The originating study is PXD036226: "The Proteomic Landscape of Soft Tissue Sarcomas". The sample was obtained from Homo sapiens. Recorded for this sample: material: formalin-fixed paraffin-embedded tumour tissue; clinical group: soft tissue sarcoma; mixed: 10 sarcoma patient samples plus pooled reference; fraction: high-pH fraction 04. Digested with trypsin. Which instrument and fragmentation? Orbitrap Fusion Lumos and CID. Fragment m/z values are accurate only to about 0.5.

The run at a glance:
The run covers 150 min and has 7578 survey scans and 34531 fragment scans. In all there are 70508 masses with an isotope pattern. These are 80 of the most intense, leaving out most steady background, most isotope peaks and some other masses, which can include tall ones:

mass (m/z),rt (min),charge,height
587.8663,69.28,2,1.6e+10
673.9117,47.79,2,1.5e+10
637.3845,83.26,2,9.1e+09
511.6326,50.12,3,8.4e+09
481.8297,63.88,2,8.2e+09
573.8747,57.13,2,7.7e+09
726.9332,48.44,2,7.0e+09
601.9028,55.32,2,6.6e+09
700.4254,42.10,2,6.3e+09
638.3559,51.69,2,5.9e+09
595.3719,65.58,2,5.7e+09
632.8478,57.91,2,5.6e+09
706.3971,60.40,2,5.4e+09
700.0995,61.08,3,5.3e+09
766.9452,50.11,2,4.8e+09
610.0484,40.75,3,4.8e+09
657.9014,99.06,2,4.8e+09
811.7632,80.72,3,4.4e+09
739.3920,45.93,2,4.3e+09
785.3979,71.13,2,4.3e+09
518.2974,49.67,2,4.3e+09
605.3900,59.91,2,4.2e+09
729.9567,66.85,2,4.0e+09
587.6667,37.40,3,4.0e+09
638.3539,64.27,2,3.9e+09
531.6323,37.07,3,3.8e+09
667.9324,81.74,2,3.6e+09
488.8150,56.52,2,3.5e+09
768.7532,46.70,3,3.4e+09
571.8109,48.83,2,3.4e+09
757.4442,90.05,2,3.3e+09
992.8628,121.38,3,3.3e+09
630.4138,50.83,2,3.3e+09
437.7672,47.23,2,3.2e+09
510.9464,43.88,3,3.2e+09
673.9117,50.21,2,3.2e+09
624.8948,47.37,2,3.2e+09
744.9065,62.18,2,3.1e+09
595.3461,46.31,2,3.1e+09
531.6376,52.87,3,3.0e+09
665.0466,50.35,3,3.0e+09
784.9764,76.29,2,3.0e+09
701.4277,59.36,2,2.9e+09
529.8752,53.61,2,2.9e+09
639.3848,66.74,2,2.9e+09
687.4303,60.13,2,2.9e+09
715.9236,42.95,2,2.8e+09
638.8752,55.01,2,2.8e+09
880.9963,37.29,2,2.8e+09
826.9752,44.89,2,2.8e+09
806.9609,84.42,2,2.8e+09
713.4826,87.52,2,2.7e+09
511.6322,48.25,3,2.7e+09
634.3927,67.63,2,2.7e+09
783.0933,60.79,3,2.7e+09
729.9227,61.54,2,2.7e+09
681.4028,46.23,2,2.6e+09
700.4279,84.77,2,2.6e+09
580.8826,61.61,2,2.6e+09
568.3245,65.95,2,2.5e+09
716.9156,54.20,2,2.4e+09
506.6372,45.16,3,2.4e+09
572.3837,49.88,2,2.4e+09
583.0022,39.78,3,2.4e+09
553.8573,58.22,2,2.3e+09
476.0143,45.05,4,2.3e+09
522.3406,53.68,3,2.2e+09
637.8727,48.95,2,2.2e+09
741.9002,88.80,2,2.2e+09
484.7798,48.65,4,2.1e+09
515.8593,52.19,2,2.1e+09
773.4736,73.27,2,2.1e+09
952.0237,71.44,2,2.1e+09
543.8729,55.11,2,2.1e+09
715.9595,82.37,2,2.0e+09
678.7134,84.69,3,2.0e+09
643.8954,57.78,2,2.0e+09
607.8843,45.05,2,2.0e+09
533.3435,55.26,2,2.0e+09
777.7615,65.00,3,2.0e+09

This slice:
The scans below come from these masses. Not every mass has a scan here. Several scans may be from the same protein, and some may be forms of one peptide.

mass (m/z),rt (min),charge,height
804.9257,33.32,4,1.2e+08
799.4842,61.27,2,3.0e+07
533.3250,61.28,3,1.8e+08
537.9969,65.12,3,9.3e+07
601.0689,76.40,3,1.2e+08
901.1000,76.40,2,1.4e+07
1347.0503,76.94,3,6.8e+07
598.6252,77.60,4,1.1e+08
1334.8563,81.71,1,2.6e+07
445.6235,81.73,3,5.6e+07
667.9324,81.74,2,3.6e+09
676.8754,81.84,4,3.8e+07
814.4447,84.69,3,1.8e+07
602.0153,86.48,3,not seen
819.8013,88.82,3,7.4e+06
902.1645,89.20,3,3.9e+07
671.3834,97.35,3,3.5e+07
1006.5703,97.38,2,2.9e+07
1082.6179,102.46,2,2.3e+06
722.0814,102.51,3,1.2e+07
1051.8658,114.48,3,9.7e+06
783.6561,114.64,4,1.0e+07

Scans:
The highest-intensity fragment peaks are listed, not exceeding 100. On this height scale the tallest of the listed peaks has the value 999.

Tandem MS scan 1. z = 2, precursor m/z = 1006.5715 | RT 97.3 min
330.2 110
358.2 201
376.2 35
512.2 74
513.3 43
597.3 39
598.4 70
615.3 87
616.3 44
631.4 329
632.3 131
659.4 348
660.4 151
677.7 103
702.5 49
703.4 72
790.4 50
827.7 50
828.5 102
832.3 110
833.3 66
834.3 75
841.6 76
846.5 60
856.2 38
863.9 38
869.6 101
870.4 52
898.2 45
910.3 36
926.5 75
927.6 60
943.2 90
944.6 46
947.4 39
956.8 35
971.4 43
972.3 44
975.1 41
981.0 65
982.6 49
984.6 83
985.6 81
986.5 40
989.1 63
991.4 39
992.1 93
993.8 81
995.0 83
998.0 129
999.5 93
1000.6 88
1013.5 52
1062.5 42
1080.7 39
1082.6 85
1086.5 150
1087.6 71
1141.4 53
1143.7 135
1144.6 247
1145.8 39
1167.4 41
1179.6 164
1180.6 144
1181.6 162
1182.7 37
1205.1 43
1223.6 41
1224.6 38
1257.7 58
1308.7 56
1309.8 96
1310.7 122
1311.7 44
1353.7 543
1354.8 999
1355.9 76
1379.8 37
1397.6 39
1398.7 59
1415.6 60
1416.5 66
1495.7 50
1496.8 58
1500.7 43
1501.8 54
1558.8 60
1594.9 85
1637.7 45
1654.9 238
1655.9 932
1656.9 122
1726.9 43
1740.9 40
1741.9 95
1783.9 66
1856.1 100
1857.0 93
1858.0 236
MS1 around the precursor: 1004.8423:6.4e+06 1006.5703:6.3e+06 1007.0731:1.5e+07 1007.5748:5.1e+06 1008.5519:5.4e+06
Plausible peptides:
  [TMT6plex]-GAPGFPLGSPLSSPVFPR (confidence 99%)
Labelled peaks: 615.3: y5, 702.5: y6, 999.5: y9, 1086.5: y10, 1143.7: y11, 1353.7: y13, 677.7: y13²⁺, 1654.9: y16, 358.2: b2, 512.2: b4, 659.4: b5, 869.6: b7, 926.5: b8, 1013.5: b9, 1223.6: b11, 1310.7: b12, 1397.6: b13, 1740.9: b16, 597.3: y5-H2O, 598.4: y5-NH3, 982.6: y9-NH3, 1379.8: b13-H2O, 330.2: a2, 631.4: a5, 841.6: a7, 1082.6: a10, 616.3: y5 13C, 660.4: b5 13C, 870.4: b7 13C, 1087.6: y10 13C, 1224.6: b11 13C, 1311.7: b12 13C

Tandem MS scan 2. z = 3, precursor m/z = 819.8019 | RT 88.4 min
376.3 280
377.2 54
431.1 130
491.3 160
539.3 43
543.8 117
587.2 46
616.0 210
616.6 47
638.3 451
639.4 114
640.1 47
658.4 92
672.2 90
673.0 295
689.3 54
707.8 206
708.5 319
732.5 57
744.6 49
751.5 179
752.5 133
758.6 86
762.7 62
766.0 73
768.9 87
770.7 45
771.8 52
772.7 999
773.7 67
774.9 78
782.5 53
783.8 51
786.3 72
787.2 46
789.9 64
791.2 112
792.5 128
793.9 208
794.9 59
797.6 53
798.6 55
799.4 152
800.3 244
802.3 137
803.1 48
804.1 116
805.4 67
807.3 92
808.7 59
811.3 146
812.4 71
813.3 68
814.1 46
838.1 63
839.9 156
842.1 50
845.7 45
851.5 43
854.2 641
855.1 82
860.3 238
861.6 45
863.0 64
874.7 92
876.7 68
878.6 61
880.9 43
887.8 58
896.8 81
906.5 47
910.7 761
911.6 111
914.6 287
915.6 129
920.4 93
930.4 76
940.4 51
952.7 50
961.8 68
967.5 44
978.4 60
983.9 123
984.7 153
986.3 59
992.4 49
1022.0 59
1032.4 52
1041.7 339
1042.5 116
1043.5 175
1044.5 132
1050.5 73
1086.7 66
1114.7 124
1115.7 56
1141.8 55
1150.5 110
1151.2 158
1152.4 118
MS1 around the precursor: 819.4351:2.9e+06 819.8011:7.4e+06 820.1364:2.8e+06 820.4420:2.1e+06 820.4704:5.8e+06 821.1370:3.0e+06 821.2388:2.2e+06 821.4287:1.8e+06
Plausible peptides: unknown

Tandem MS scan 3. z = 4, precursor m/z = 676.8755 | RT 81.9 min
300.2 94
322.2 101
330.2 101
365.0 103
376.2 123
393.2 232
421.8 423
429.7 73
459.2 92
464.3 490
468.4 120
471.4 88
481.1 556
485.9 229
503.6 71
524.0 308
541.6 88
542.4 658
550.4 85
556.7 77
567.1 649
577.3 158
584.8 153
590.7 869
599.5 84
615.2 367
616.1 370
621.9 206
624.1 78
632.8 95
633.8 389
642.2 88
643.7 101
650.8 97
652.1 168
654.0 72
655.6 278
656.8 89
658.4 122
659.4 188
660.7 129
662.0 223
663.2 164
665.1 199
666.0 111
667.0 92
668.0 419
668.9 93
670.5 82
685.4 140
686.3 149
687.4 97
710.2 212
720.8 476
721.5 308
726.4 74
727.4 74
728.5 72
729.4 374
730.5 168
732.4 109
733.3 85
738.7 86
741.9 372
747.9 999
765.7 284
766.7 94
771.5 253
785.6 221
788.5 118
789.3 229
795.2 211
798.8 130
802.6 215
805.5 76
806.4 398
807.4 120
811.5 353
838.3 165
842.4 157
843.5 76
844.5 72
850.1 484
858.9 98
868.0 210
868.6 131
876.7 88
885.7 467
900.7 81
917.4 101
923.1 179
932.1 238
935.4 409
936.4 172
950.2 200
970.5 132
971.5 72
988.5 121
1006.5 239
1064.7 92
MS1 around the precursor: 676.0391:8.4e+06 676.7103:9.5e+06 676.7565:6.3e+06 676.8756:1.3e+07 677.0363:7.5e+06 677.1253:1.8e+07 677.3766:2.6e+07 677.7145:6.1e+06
Plausible peptides:
  [TMT6plex]-LQEEIQLK[TMT6plex]EEAENN[Deamidated]LAAFR (confidence 60%)
  [TMT6plex]-LQEEIQLK[TMT6plex]EEAEN[Deamidated]NLAAFR (confidence 35%)
Labelled peaks under the best match: 322.2: y2, 393.2: y3, 464.3: y4, 577.3: y5, 806.4: y7, 935.4: y8, 1006.5: y9, 503.6: y9²⁺, 632.8: y11²⁺, 811.5: y12²⁺, 868.0: y13²⁺, 932.1: y14²⁺, 729.4: b4, 842.4: b5, 970.5: b6, 785.6: b9²⁺, 850.1: b10²⁺, 885.7: b11²⁺, 950.2: b12²⁺, 1064.7: b14²⁺, 376.2: y3-NH3, 789.3: y7-NH3, 917.4: y8-H2O, 988.5: y15²⁺ or y9-H2O, 730.5: b4 13C, 807.4: y7 13C, 843.5: b5 13C, 936.4: y8 13C, 971.5: b6 13C

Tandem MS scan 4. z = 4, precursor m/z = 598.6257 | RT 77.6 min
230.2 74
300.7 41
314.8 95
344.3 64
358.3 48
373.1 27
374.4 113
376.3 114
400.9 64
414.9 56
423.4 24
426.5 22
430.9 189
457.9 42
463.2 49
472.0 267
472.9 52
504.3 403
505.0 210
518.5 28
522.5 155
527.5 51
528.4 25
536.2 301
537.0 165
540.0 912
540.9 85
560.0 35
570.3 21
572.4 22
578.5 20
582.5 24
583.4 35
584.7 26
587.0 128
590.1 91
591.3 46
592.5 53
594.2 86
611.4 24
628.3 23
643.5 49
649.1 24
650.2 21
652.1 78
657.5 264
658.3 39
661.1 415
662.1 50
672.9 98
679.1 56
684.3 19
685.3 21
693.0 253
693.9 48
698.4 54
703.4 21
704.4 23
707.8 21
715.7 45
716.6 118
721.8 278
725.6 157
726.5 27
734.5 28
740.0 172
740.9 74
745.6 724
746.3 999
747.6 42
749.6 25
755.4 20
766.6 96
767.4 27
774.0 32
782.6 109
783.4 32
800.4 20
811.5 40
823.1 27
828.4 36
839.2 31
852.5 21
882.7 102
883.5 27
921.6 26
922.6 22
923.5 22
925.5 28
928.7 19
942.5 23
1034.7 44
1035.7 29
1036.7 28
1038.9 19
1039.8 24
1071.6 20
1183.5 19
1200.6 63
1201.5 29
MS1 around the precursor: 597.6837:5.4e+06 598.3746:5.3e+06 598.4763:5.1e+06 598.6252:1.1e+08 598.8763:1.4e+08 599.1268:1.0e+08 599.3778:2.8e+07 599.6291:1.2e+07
Plausible peptides: unassigned

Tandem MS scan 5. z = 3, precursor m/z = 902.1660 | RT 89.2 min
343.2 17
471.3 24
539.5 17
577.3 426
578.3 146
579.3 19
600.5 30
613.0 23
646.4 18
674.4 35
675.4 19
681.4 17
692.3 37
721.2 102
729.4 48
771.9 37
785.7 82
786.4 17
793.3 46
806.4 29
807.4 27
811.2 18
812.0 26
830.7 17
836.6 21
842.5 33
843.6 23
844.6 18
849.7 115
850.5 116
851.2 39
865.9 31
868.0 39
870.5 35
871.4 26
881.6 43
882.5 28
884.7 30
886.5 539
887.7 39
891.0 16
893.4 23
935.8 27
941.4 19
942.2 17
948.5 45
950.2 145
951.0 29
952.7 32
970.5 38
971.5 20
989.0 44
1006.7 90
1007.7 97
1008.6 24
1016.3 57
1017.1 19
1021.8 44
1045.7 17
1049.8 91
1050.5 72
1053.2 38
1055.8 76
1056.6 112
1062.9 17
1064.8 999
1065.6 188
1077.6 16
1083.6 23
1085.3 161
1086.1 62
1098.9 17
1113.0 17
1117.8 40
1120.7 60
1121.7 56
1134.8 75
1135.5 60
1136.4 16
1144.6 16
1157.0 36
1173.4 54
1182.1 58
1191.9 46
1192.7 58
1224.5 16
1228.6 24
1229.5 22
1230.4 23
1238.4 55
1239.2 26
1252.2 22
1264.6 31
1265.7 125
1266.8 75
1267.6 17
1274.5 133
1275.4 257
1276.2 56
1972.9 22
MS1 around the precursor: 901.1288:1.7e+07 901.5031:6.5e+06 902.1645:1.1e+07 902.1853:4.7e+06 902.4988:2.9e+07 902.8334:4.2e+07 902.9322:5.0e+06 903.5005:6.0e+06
Plausible peptides:
  [TMT6plex]-LQEEIQLK[TMT6plex]EEAENN[Deamidated]LAAFR (confidence 95%)
Labelled peaks: 577.3: y5, 692.3: y6, 806.4: y7, 1135.5: y10, 1264.6: y11, 868.0: y13²⁺, 1053.2: y16²⁺, 1117.8: y17²⁺, 343.2: b1, 471.3: b2, 600.5: b3, 729.4: b4, 842.5: b5, 970.5: b6, 1083.6: b7, 721.2: b8²⁺, 785.7: b9²⁺, 850.5: b10²⁺, 950.2: b12²⁺, 1064.8: b14²⁺, 1265.7: b18²⁺, 674.4: y6-H2O, 1065.6: b7-H2O, 1006.7: b13²⁺ or y9, 578.3: y5 13C, 675.4: y6-H2O 13C, 843.6: b5 13C, 971.5: b6 13C, 1136.4: y10 13C

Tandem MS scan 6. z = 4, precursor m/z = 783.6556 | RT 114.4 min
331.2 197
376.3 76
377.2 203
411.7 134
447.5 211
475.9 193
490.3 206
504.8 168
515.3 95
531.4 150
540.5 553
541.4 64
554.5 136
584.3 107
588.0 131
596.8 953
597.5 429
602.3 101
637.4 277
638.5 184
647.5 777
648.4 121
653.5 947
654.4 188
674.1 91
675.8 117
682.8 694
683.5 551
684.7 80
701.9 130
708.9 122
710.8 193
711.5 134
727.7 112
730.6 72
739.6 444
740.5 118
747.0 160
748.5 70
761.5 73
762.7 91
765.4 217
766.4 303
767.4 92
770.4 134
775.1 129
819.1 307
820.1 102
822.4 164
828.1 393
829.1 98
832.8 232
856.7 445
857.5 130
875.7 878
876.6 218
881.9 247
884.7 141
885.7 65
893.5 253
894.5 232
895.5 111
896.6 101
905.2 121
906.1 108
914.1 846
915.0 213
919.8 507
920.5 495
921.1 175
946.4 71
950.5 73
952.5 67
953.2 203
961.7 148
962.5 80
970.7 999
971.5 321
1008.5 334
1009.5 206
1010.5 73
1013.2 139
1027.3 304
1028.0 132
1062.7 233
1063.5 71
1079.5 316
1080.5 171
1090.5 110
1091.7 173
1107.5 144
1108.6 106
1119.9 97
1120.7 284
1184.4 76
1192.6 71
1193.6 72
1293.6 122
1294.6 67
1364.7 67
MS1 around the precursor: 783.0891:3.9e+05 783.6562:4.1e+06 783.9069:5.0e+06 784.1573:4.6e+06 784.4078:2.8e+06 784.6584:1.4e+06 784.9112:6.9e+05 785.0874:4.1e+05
Plausible peptides:
  [TMT6plex]-TPSSYGAGELLDFSLADAVNQEFLTTR (confidence 99%)
Labelled peaks: 377.2: y3, 490.3: y4, 637.4: y5, 766.4: y6, 894.5: y7, 1008.5: y8, 504.8: y8²⁺, 1107.5: y9, 1293.6: y11, 647.5: y11²⁺, 1364.7: y12, 682.8: y12²⁺, 739.6: y13²⁺, 856.7: y15²⁺, 914.1: y16²⁺, 970.7: y17²⁺, 1027.3: y18²⁺, 1091.7: y19²⁺, 1184.4: y22²⁺, 331.2: b1, 515.3: b3, 602.3: b4, 765.4: b5, 822.4: b6, 893.5: b7, 950.5: b8, 1079.5: b9, 1192.6: b10, 828.1: b14²⁺, 884.7: b15²⁺, 919.8: b16²⁺, 1013.2: b18²⁺, 1062.7: b19²⁺, 748.5: y6-H2O, 1090.5: y9-NH3, 584.3: b4-H2O, 819.1: b14-H2O²⁺, 875.7: b15-H2O²⁺, 1119.9: y20²⁺ or b20²⁺, 767.4: y6 13C, 895.5: y7 13C, 1009.5: y8 13C, 1080.5: b9 13C, 1108.6: y9 13C, 1294.6: y11 13C

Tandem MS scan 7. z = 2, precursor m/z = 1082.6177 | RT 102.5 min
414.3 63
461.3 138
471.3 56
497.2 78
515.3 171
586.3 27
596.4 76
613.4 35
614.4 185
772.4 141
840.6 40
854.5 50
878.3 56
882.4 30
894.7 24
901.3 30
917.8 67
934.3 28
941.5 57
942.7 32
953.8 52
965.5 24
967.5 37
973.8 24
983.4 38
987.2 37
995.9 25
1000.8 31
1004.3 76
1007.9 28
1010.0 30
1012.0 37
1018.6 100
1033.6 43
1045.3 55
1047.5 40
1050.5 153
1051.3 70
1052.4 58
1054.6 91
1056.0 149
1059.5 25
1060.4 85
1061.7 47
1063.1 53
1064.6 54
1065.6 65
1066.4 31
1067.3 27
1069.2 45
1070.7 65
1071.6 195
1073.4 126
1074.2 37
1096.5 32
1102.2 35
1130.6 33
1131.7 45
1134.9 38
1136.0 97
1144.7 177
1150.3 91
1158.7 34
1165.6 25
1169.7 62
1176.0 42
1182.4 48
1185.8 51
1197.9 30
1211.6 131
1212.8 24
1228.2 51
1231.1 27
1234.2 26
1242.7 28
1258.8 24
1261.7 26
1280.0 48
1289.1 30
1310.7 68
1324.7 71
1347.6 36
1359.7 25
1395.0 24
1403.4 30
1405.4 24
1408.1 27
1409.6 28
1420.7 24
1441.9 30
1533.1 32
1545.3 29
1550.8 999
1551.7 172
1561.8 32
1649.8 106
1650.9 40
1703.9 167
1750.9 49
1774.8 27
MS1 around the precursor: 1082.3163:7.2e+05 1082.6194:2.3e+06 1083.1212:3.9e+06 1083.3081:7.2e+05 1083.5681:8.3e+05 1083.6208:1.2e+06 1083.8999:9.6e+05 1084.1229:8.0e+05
Plausible peptides: unknown

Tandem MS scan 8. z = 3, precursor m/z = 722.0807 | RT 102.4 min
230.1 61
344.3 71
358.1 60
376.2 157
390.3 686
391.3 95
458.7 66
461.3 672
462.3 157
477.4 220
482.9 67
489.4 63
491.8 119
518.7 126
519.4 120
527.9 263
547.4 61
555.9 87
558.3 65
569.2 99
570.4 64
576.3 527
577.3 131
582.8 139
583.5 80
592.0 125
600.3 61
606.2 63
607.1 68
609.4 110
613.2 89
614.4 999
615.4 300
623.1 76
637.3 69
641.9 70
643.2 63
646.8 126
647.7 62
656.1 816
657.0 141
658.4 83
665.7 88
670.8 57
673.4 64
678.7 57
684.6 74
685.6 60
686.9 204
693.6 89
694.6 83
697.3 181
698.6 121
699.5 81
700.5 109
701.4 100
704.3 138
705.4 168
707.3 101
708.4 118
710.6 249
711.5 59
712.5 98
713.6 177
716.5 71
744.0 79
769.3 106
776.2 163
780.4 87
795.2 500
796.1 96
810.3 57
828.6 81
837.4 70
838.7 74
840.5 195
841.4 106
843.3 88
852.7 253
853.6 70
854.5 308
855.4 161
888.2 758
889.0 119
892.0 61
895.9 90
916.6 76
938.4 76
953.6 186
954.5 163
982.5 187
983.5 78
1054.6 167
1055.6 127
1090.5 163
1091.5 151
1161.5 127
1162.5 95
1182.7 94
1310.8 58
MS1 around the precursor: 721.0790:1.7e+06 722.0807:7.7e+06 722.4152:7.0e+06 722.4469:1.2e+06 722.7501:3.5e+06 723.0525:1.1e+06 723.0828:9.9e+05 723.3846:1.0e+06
Plausible peptides: no confident match

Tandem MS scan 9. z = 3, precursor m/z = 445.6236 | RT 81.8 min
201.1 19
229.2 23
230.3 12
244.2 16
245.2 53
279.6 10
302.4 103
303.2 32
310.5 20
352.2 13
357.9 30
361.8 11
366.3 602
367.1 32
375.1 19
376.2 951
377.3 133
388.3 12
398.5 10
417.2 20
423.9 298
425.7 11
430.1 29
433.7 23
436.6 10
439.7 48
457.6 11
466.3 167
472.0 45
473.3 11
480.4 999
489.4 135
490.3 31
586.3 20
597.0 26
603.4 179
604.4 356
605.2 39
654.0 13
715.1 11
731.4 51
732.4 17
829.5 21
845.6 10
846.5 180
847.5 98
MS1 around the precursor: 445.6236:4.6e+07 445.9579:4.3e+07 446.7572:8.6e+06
Plausible peptides:
  [TMT6plex]-IFLQDIK[TMT6plex] (confidence 99%)
Labelled peaks: 376.2: y1, 489.4: y2, 245.2: y2²⁺, 604.4: y3, 490.3: b2, 603.4: b3, 302.4: b3²⁺, 731.4: b4, 366.3: b4²⁺, 846.5: b5, 423.9: b5²⁺, 480.4: b6²⁺, 829.5: b5-NH3, 439.7: prec-H2O³⁺, 377.3: y1 13C, 605.2: y3 13C, 847.5: b5 13C

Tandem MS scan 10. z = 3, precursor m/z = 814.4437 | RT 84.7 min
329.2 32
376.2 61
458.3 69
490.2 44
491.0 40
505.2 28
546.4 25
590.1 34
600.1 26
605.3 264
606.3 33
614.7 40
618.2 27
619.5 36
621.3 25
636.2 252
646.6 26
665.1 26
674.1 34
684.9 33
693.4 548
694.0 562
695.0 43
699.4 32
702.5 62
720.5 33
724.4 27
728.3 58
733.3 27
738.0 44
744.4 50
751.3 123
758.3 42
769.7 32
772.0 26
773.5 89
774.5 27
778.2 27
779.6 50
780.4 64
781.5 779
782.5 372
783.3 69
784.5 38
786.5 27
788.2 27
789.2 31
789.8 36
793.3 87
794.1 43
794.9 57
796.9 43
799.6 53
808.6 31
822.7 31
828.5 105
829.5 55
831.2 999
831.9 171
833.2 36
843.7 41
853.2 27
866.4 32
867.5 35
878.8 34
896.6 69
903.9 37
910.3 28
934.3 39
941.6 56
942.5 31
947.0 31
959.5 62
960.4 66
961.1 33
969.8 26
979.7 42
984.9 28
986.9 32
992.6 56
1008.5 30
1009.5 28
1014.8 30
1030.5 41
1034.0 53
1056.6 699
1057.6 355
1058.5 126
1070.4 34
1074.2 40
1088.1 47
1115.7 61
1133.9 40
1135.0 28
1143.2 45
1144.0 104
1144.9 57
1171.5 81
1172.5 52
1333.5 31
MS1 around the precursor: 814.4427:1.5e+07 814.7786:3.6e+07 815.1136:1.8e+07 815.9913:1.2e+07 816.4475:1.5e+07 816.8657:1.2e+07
Plausible peptides:
  [TMT6plex]-VELQELN[Deamidated]DRFAN[Deamidated]YIEK[TMT6plex] (confidence 99%)
Labelled peaks: 376.2: y1, 781.5: y4, 896.6: y5, 636.2: y8²⁺, 693.4: y9²⁺, 751.3: y10²⁺, 992.6: y14²⁺, 329.2: b1, 458.3: b2, 699.4: b4, 828.5: b5, 941.6: b6, 1056.6: b7, 1171.5: b8, 773.5: b11²⁺, 831.2: b12²⁺, 782.5: y4 13C, 829.5: b5 13C, 942.5: b6 13C, 1057.6: b7 13C, 1172.5: b8 13C

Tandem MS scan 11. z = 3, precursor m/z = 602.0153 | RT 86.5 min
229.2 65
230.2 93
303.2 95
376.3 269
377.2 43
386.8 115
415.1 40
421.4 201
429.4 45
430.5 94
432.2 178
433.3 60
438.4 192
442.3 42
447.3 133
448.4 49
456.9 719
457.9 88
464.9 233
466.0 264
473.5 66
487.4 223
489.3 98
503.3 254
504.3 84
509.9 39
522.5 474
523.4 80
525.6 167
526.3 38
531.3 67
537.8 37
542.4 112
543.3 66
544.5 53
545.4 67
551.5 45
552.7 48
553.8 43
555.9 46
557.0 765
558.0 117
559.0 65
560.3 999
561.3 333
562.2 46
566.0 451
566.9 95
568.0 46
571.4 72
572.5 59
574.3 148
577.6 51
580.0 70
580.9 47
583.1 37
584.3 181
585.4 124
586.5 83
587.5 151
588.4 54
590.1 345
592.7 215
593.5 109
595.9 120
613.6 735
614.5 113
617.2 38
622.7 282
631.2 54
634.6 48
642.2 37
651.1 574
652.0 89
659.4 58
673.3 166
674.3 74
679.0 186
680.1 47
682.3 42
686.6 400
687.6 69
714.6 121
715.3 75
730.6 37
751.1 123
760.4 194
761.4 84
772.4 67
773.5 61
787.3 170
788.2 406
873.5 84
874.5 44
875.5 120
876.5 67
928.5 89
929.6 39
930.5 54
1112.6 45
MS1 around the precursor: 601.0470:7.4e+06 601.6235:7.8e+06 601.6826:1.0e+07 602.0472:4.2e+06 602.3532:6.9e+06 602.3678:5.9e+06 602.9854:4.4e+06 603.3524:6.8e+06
Plausible peptides:
  [TMT6plex]-FSM[Oxidation]GFIDSIIAK[TMT6plex] as its M+1 isotope (confidence 99%)
Labelled peaks: 376.3: y1, 447.3: y2, 560.3: y3, 673.3: y4, 760.4: y5, 875.5: y6, 438.4: y6²⁺, 928.5: b6, 464.9: b6²⁺, 522.5: b7²⁺, 566.0: b8²⁺, 622.7: b9²⁺, 679.0: b10²⁺, 714.6: b11²⁺, 557.0: b8-H2O²⁺, 613.6: b9-H2O²⁺, 787.3: a5, 595.9: prec-H2O³⁺, 448.4: y2 13C, 561.3: y3 13C, 674.3: y4 13C, 761.4: y5 13C, 876.5: y6 13C, 929.6: b6 13C

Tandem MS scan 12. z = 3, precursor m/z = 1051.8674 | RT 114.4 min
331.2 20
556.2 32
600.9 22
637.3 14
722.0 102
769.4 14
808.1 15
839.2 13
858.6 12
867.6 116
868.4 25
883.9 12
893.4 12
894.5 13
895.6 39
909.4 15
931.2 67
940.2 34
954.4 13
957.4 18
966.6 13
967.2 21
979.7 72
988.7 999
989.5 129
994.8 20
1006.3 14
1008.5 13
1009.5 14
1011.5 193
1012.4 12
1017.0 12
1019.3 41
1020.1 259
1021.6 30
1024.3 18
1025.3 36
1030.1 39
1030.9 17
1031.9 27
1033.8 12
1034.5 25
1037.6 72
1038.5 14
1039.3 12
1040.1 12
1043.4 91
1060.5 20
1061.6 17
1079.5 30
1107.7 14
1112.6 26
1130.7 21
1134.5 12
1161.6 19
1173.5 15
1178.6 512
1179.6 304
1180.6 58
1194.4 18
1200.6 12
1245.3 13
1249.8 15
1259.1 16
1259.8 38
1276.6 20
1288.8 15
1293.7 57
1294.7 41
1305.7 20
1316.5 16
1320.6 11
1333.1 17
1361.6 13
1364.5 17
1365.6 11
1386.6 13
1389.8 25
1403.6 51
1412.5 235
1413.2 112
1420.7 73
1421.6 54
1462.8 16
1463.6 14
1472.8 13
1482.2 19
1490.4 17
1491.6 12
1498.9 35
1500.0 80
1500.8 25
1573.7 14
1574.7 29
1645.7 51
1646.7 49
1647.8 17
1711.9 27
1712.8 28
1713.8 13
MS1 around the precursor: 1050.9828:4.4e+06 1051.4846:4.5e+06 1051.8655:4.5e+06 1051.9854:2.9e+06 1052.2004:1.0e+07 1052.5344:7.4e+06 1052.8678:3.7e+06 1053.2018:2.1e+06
Plausible peptides: no confident match

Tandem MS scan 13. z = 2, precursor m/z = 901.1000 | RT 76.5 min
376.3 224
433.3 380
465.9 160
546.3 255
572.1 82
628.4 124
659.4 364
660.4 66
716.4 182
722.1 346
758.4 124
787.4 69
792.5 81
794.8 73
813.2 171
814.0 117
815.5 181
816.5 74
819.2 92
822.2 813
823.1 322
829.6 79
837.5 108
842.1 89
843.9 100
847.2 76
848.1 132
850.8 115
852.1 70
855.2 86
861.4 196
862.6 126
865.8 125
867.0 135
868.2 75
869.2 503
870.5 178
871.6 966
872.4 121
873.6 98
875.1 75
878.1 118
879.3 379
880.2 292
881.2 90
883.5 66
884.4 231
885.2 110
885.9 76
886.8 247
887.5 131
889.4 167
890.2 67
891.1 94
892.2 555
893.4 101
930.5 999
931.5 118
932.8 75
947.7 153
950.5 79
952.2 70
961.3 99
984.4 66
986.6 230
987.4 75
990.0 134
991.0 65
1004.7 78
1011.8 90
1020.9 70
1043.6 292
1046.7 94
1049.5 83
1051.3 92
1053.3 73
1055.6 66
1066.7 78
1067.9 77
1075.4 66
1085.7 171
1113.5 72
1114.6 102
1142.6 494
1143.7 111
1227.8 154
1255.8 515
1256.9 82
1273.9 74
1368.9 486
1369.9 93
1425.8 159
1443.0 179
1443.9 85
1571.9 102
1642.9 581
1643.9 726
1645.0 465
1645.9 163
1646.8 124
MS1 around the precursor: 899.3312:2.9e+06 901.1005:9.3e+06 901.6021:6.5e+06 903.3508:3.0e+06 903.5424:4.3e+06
Plausible peptides:
  [TMT6plex]-EK[TMT6plex]VDLVLLGK[TMT6plex] (confidence 99%)
Labelled peaks: 376.3: y1, 433.3: y2, 546.3: y3, 659.4: y4, 758.4: y5, 871.6: y6, 986.6: y7, 1085.7: y8, 1443.0: y9, 722.1: y9²⁺, 716.4: b2, 815.5: b3, 930.5: b4, 1043.6: b5, 1142.6: b6, 1255.8: b7, 628.4: b7²⁺, 1368.9: b8, 1425.8: b9, 787.4: a3, 1227.8: a7, 892.2: prec-H2O²⁺, 660.4: y4 13C, 816.5: b3 13C, 872.4: y6 13C, 931.5: b4 13C, 987.4: y7 13C, 1143.7: b6 13C, 1256.9: b7 13C, 1369.9: b8 13C, 1443.9: y9 13C

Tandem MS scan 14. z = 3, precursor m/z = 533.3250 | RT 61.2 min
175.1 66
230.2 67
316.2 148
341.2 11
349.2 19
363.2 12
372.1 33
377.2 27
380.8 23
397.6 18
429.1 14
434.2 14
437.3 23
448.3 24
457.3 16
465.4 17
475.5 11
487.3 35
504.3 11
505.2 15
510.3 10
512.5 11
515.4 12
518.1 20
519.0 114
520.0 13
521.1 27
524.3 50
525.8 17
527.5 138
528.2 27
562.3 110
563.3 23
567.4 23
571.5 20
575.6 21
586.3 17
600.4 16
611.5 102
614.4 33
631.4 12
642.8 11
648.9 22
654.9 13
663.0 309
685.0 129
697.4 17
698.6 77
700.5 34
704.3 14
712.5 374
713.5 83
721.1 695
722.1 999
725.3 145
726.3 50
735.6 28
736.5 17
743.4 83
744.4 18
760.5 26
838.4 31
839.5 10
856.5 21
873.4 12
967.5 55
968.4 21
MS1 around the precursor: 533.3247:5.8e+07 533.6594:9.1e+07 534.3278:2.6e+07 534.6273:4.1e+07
Plausible peptides:
  [TMT6plex]-FANYIEK[TMT6plex]VR (confidence 99%)
Labelled peaks: 175.1: y1, 316.2: y3²⁺, 760.5: y4, 380.8: y4²⁺, 437.3: y5²⁺, 519.0: y6²⁺, 611.5: y8²⁺, 377.2: b1, 448.3: b2, 562.3: b3, 725.3: b4, 838.4: b5, 967.5: b6, 663.0: b7²⁺, 712.5: b8²⁺, 614.4: y3-NH3, 743.4: y4-NH3, 856.5: y5-NH3, 527.5: prec-H2O³⁺, 563.3: b3 13C, 726.3: b4 13C, 744.4: y4-NH3 13C, 839.5: b5 13C, 968.4: b6 13C

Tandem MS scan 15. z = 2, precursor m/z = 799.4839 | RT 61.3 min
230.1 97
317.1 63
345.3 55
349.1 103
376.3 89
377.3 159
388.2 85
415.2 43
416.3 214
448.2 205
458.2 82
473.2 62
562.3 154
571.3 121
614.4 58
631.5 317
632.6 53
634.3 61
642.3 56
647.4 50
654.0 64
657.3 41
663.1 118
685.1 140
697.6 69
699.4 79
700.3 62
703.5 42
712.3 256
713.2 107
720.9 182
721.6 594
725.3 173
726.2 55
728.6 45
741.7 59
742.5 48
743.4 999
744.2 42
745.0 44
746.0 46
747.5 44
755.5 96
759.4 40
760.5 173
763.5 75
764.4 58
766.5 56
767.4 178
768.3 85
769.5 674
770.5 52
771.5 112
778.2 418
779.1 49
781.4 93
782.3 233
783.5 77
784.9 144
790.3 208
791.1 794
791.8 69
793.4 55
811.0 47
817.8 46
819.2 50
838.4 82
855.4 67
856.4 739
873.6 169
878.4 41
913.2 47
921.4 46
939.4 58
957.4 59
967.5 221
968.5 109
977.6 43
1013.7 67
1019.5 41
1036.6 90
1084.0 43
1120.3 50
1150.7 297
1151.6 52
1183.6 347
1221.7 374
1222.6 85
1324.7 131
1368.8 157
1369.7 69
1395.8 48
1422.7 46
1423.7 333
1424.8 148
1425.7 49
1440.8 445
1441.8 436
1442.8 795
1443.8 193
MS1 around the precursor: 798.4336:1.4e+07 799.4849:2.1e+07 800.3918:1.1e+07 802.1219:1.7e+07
Same neutral mass as scan 14, in a different charge state and at about the same time. Recurring here: scan 14's b1, b2, b3, b4, b5, b6, b7²⁺ and y4.
Plausible peptides:
  [TMT6plex]-FANYIEK[TMT6plex]VR (confidence 99%)
Labelled peaks: 631.5: y3, 760.5: y4, 873.6: y5, 1036.6: y6, 1150.7: y7, 1221.7: y8, 377.3: b1, 448.2: b2, 562.3: b3, 725.3: b4, 838.4: b5, 967.5: b6, 1324.7: b7, 663.1: b7²⁺, 1423.7: b8, 614.4: y3-NH3, 1019.5: y6-NH3, 349.1: a1, 1395.8: a8, 790.3: prec-H2O²⁺, 632.6: y3 13C, 726.2: b4 13C, 968.5: b6 13C, 1151.6: y7 13C, 1222.6: y8 13C, 1424.8: b8 13C

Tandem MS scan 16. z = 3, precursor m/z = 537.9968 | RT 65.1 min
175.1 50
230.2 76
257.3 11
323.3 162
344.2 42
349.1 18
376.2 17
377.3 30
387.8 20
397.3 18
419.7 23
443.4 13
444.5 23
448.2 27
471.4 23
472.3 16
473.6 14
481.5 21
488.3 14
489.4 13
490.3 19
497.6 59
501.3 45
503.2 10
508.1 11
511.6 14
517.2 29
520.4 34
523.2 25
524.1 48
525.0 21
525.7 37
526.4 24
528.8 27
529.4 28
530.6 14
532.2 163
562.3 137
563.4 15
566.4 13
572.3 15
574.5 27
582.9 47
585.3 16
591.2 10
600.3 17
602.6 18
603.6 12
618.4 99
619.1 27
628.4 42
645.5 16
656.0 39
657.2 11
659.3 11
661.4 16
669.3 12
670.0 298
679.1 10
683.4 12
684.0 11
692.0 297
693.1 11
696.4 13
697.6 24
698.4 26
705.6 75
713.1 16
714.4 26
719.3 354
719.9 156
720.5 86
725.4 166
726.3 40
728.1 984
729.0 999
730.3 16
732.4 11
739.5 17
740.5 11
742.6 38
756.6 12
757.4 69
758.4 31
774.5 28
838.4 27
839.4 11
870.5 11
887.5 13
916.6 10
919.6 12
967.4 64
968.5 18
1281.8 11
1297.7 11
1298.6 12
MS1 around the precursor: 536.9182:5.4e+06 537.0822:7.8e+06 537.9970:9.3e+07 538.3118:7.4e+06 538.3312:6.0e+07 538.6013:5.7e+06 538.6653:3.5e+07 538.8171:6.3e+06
Plausible peptides: not identified

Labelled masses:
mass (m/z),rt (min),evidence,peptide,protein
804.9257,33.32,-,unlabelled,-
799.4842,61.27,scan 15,[TMT6plex]-FANYIEK[TMT6plex]VR,DES
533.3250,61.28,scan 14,[TMT6plex]-FANYIEK[TMT6plex]VR,DES
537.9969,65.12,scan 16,unlabelled,-
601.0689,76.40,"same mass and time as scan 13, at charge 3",[TMT6plex]-EK[TMT6plex]VDLVLLGK[TMT6plex],ETFB
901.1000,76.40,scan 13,[TMT6plex]-EK[TMT6plex]VDLVLLGK[TMT6plex],ETFB
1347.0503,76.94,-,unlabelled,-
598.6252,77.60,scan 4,unlabelled,-
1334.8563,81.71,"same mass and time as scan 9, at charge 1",[TMT6plex]-IFLQDIK[TMT6plex],FTH1
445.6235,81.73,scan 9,[TMT6plex]-IFLQDIK[TMT6plex],FTH1
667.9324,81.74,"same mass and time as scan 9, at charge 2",[TMT6plex]-IFLQDIK[TMT6plex],FTH1
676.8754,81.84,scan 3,[TMT6plex]-LQEEIQLK[TMT6plex]EEAENN[Deamidated]LAAFR (site uncertain),DES
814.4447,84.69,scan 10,[TMT6plex]-VELQELN[Deamidated]DRFAN[Deamidated]YIEK[TMT6plex],DES
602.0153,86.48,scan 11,[TMT6plex]-FSM[Oxidation]GFIDSIIAK[TMT6plex] as its M+1 isotope,ABCD3
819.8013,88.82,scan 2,unlabelled,-
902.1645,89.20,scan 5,[TMT6plex]-LQEEIQLK[TMT6plex]EEAENN[Deamidated]LAAFR,DES
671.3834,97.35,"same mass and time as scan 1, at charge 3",[TMT6plex]-GAPGFPLGSPLSSPVFPR,DES
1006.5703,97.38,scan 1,[TMT6plex]-GAPGFPLGSPLSSPVFPR,DES
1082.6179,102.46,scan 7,unlabelled,-
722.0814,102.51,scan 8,unlabelled,-
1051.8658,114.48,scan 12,unlabelled,-
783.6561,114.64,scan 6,[TMT6plex]-TPSSYGAGELLDFSLADAVNQEFLTTR,DES

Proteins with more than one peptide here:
- Scans 1, 3, 5, 6, 10, 14 and 15: 5 peptides of Desmin (DES, P17661). These scans cover residues 20-37, 79-105, 110-127 and 194-212 of its 470 residues.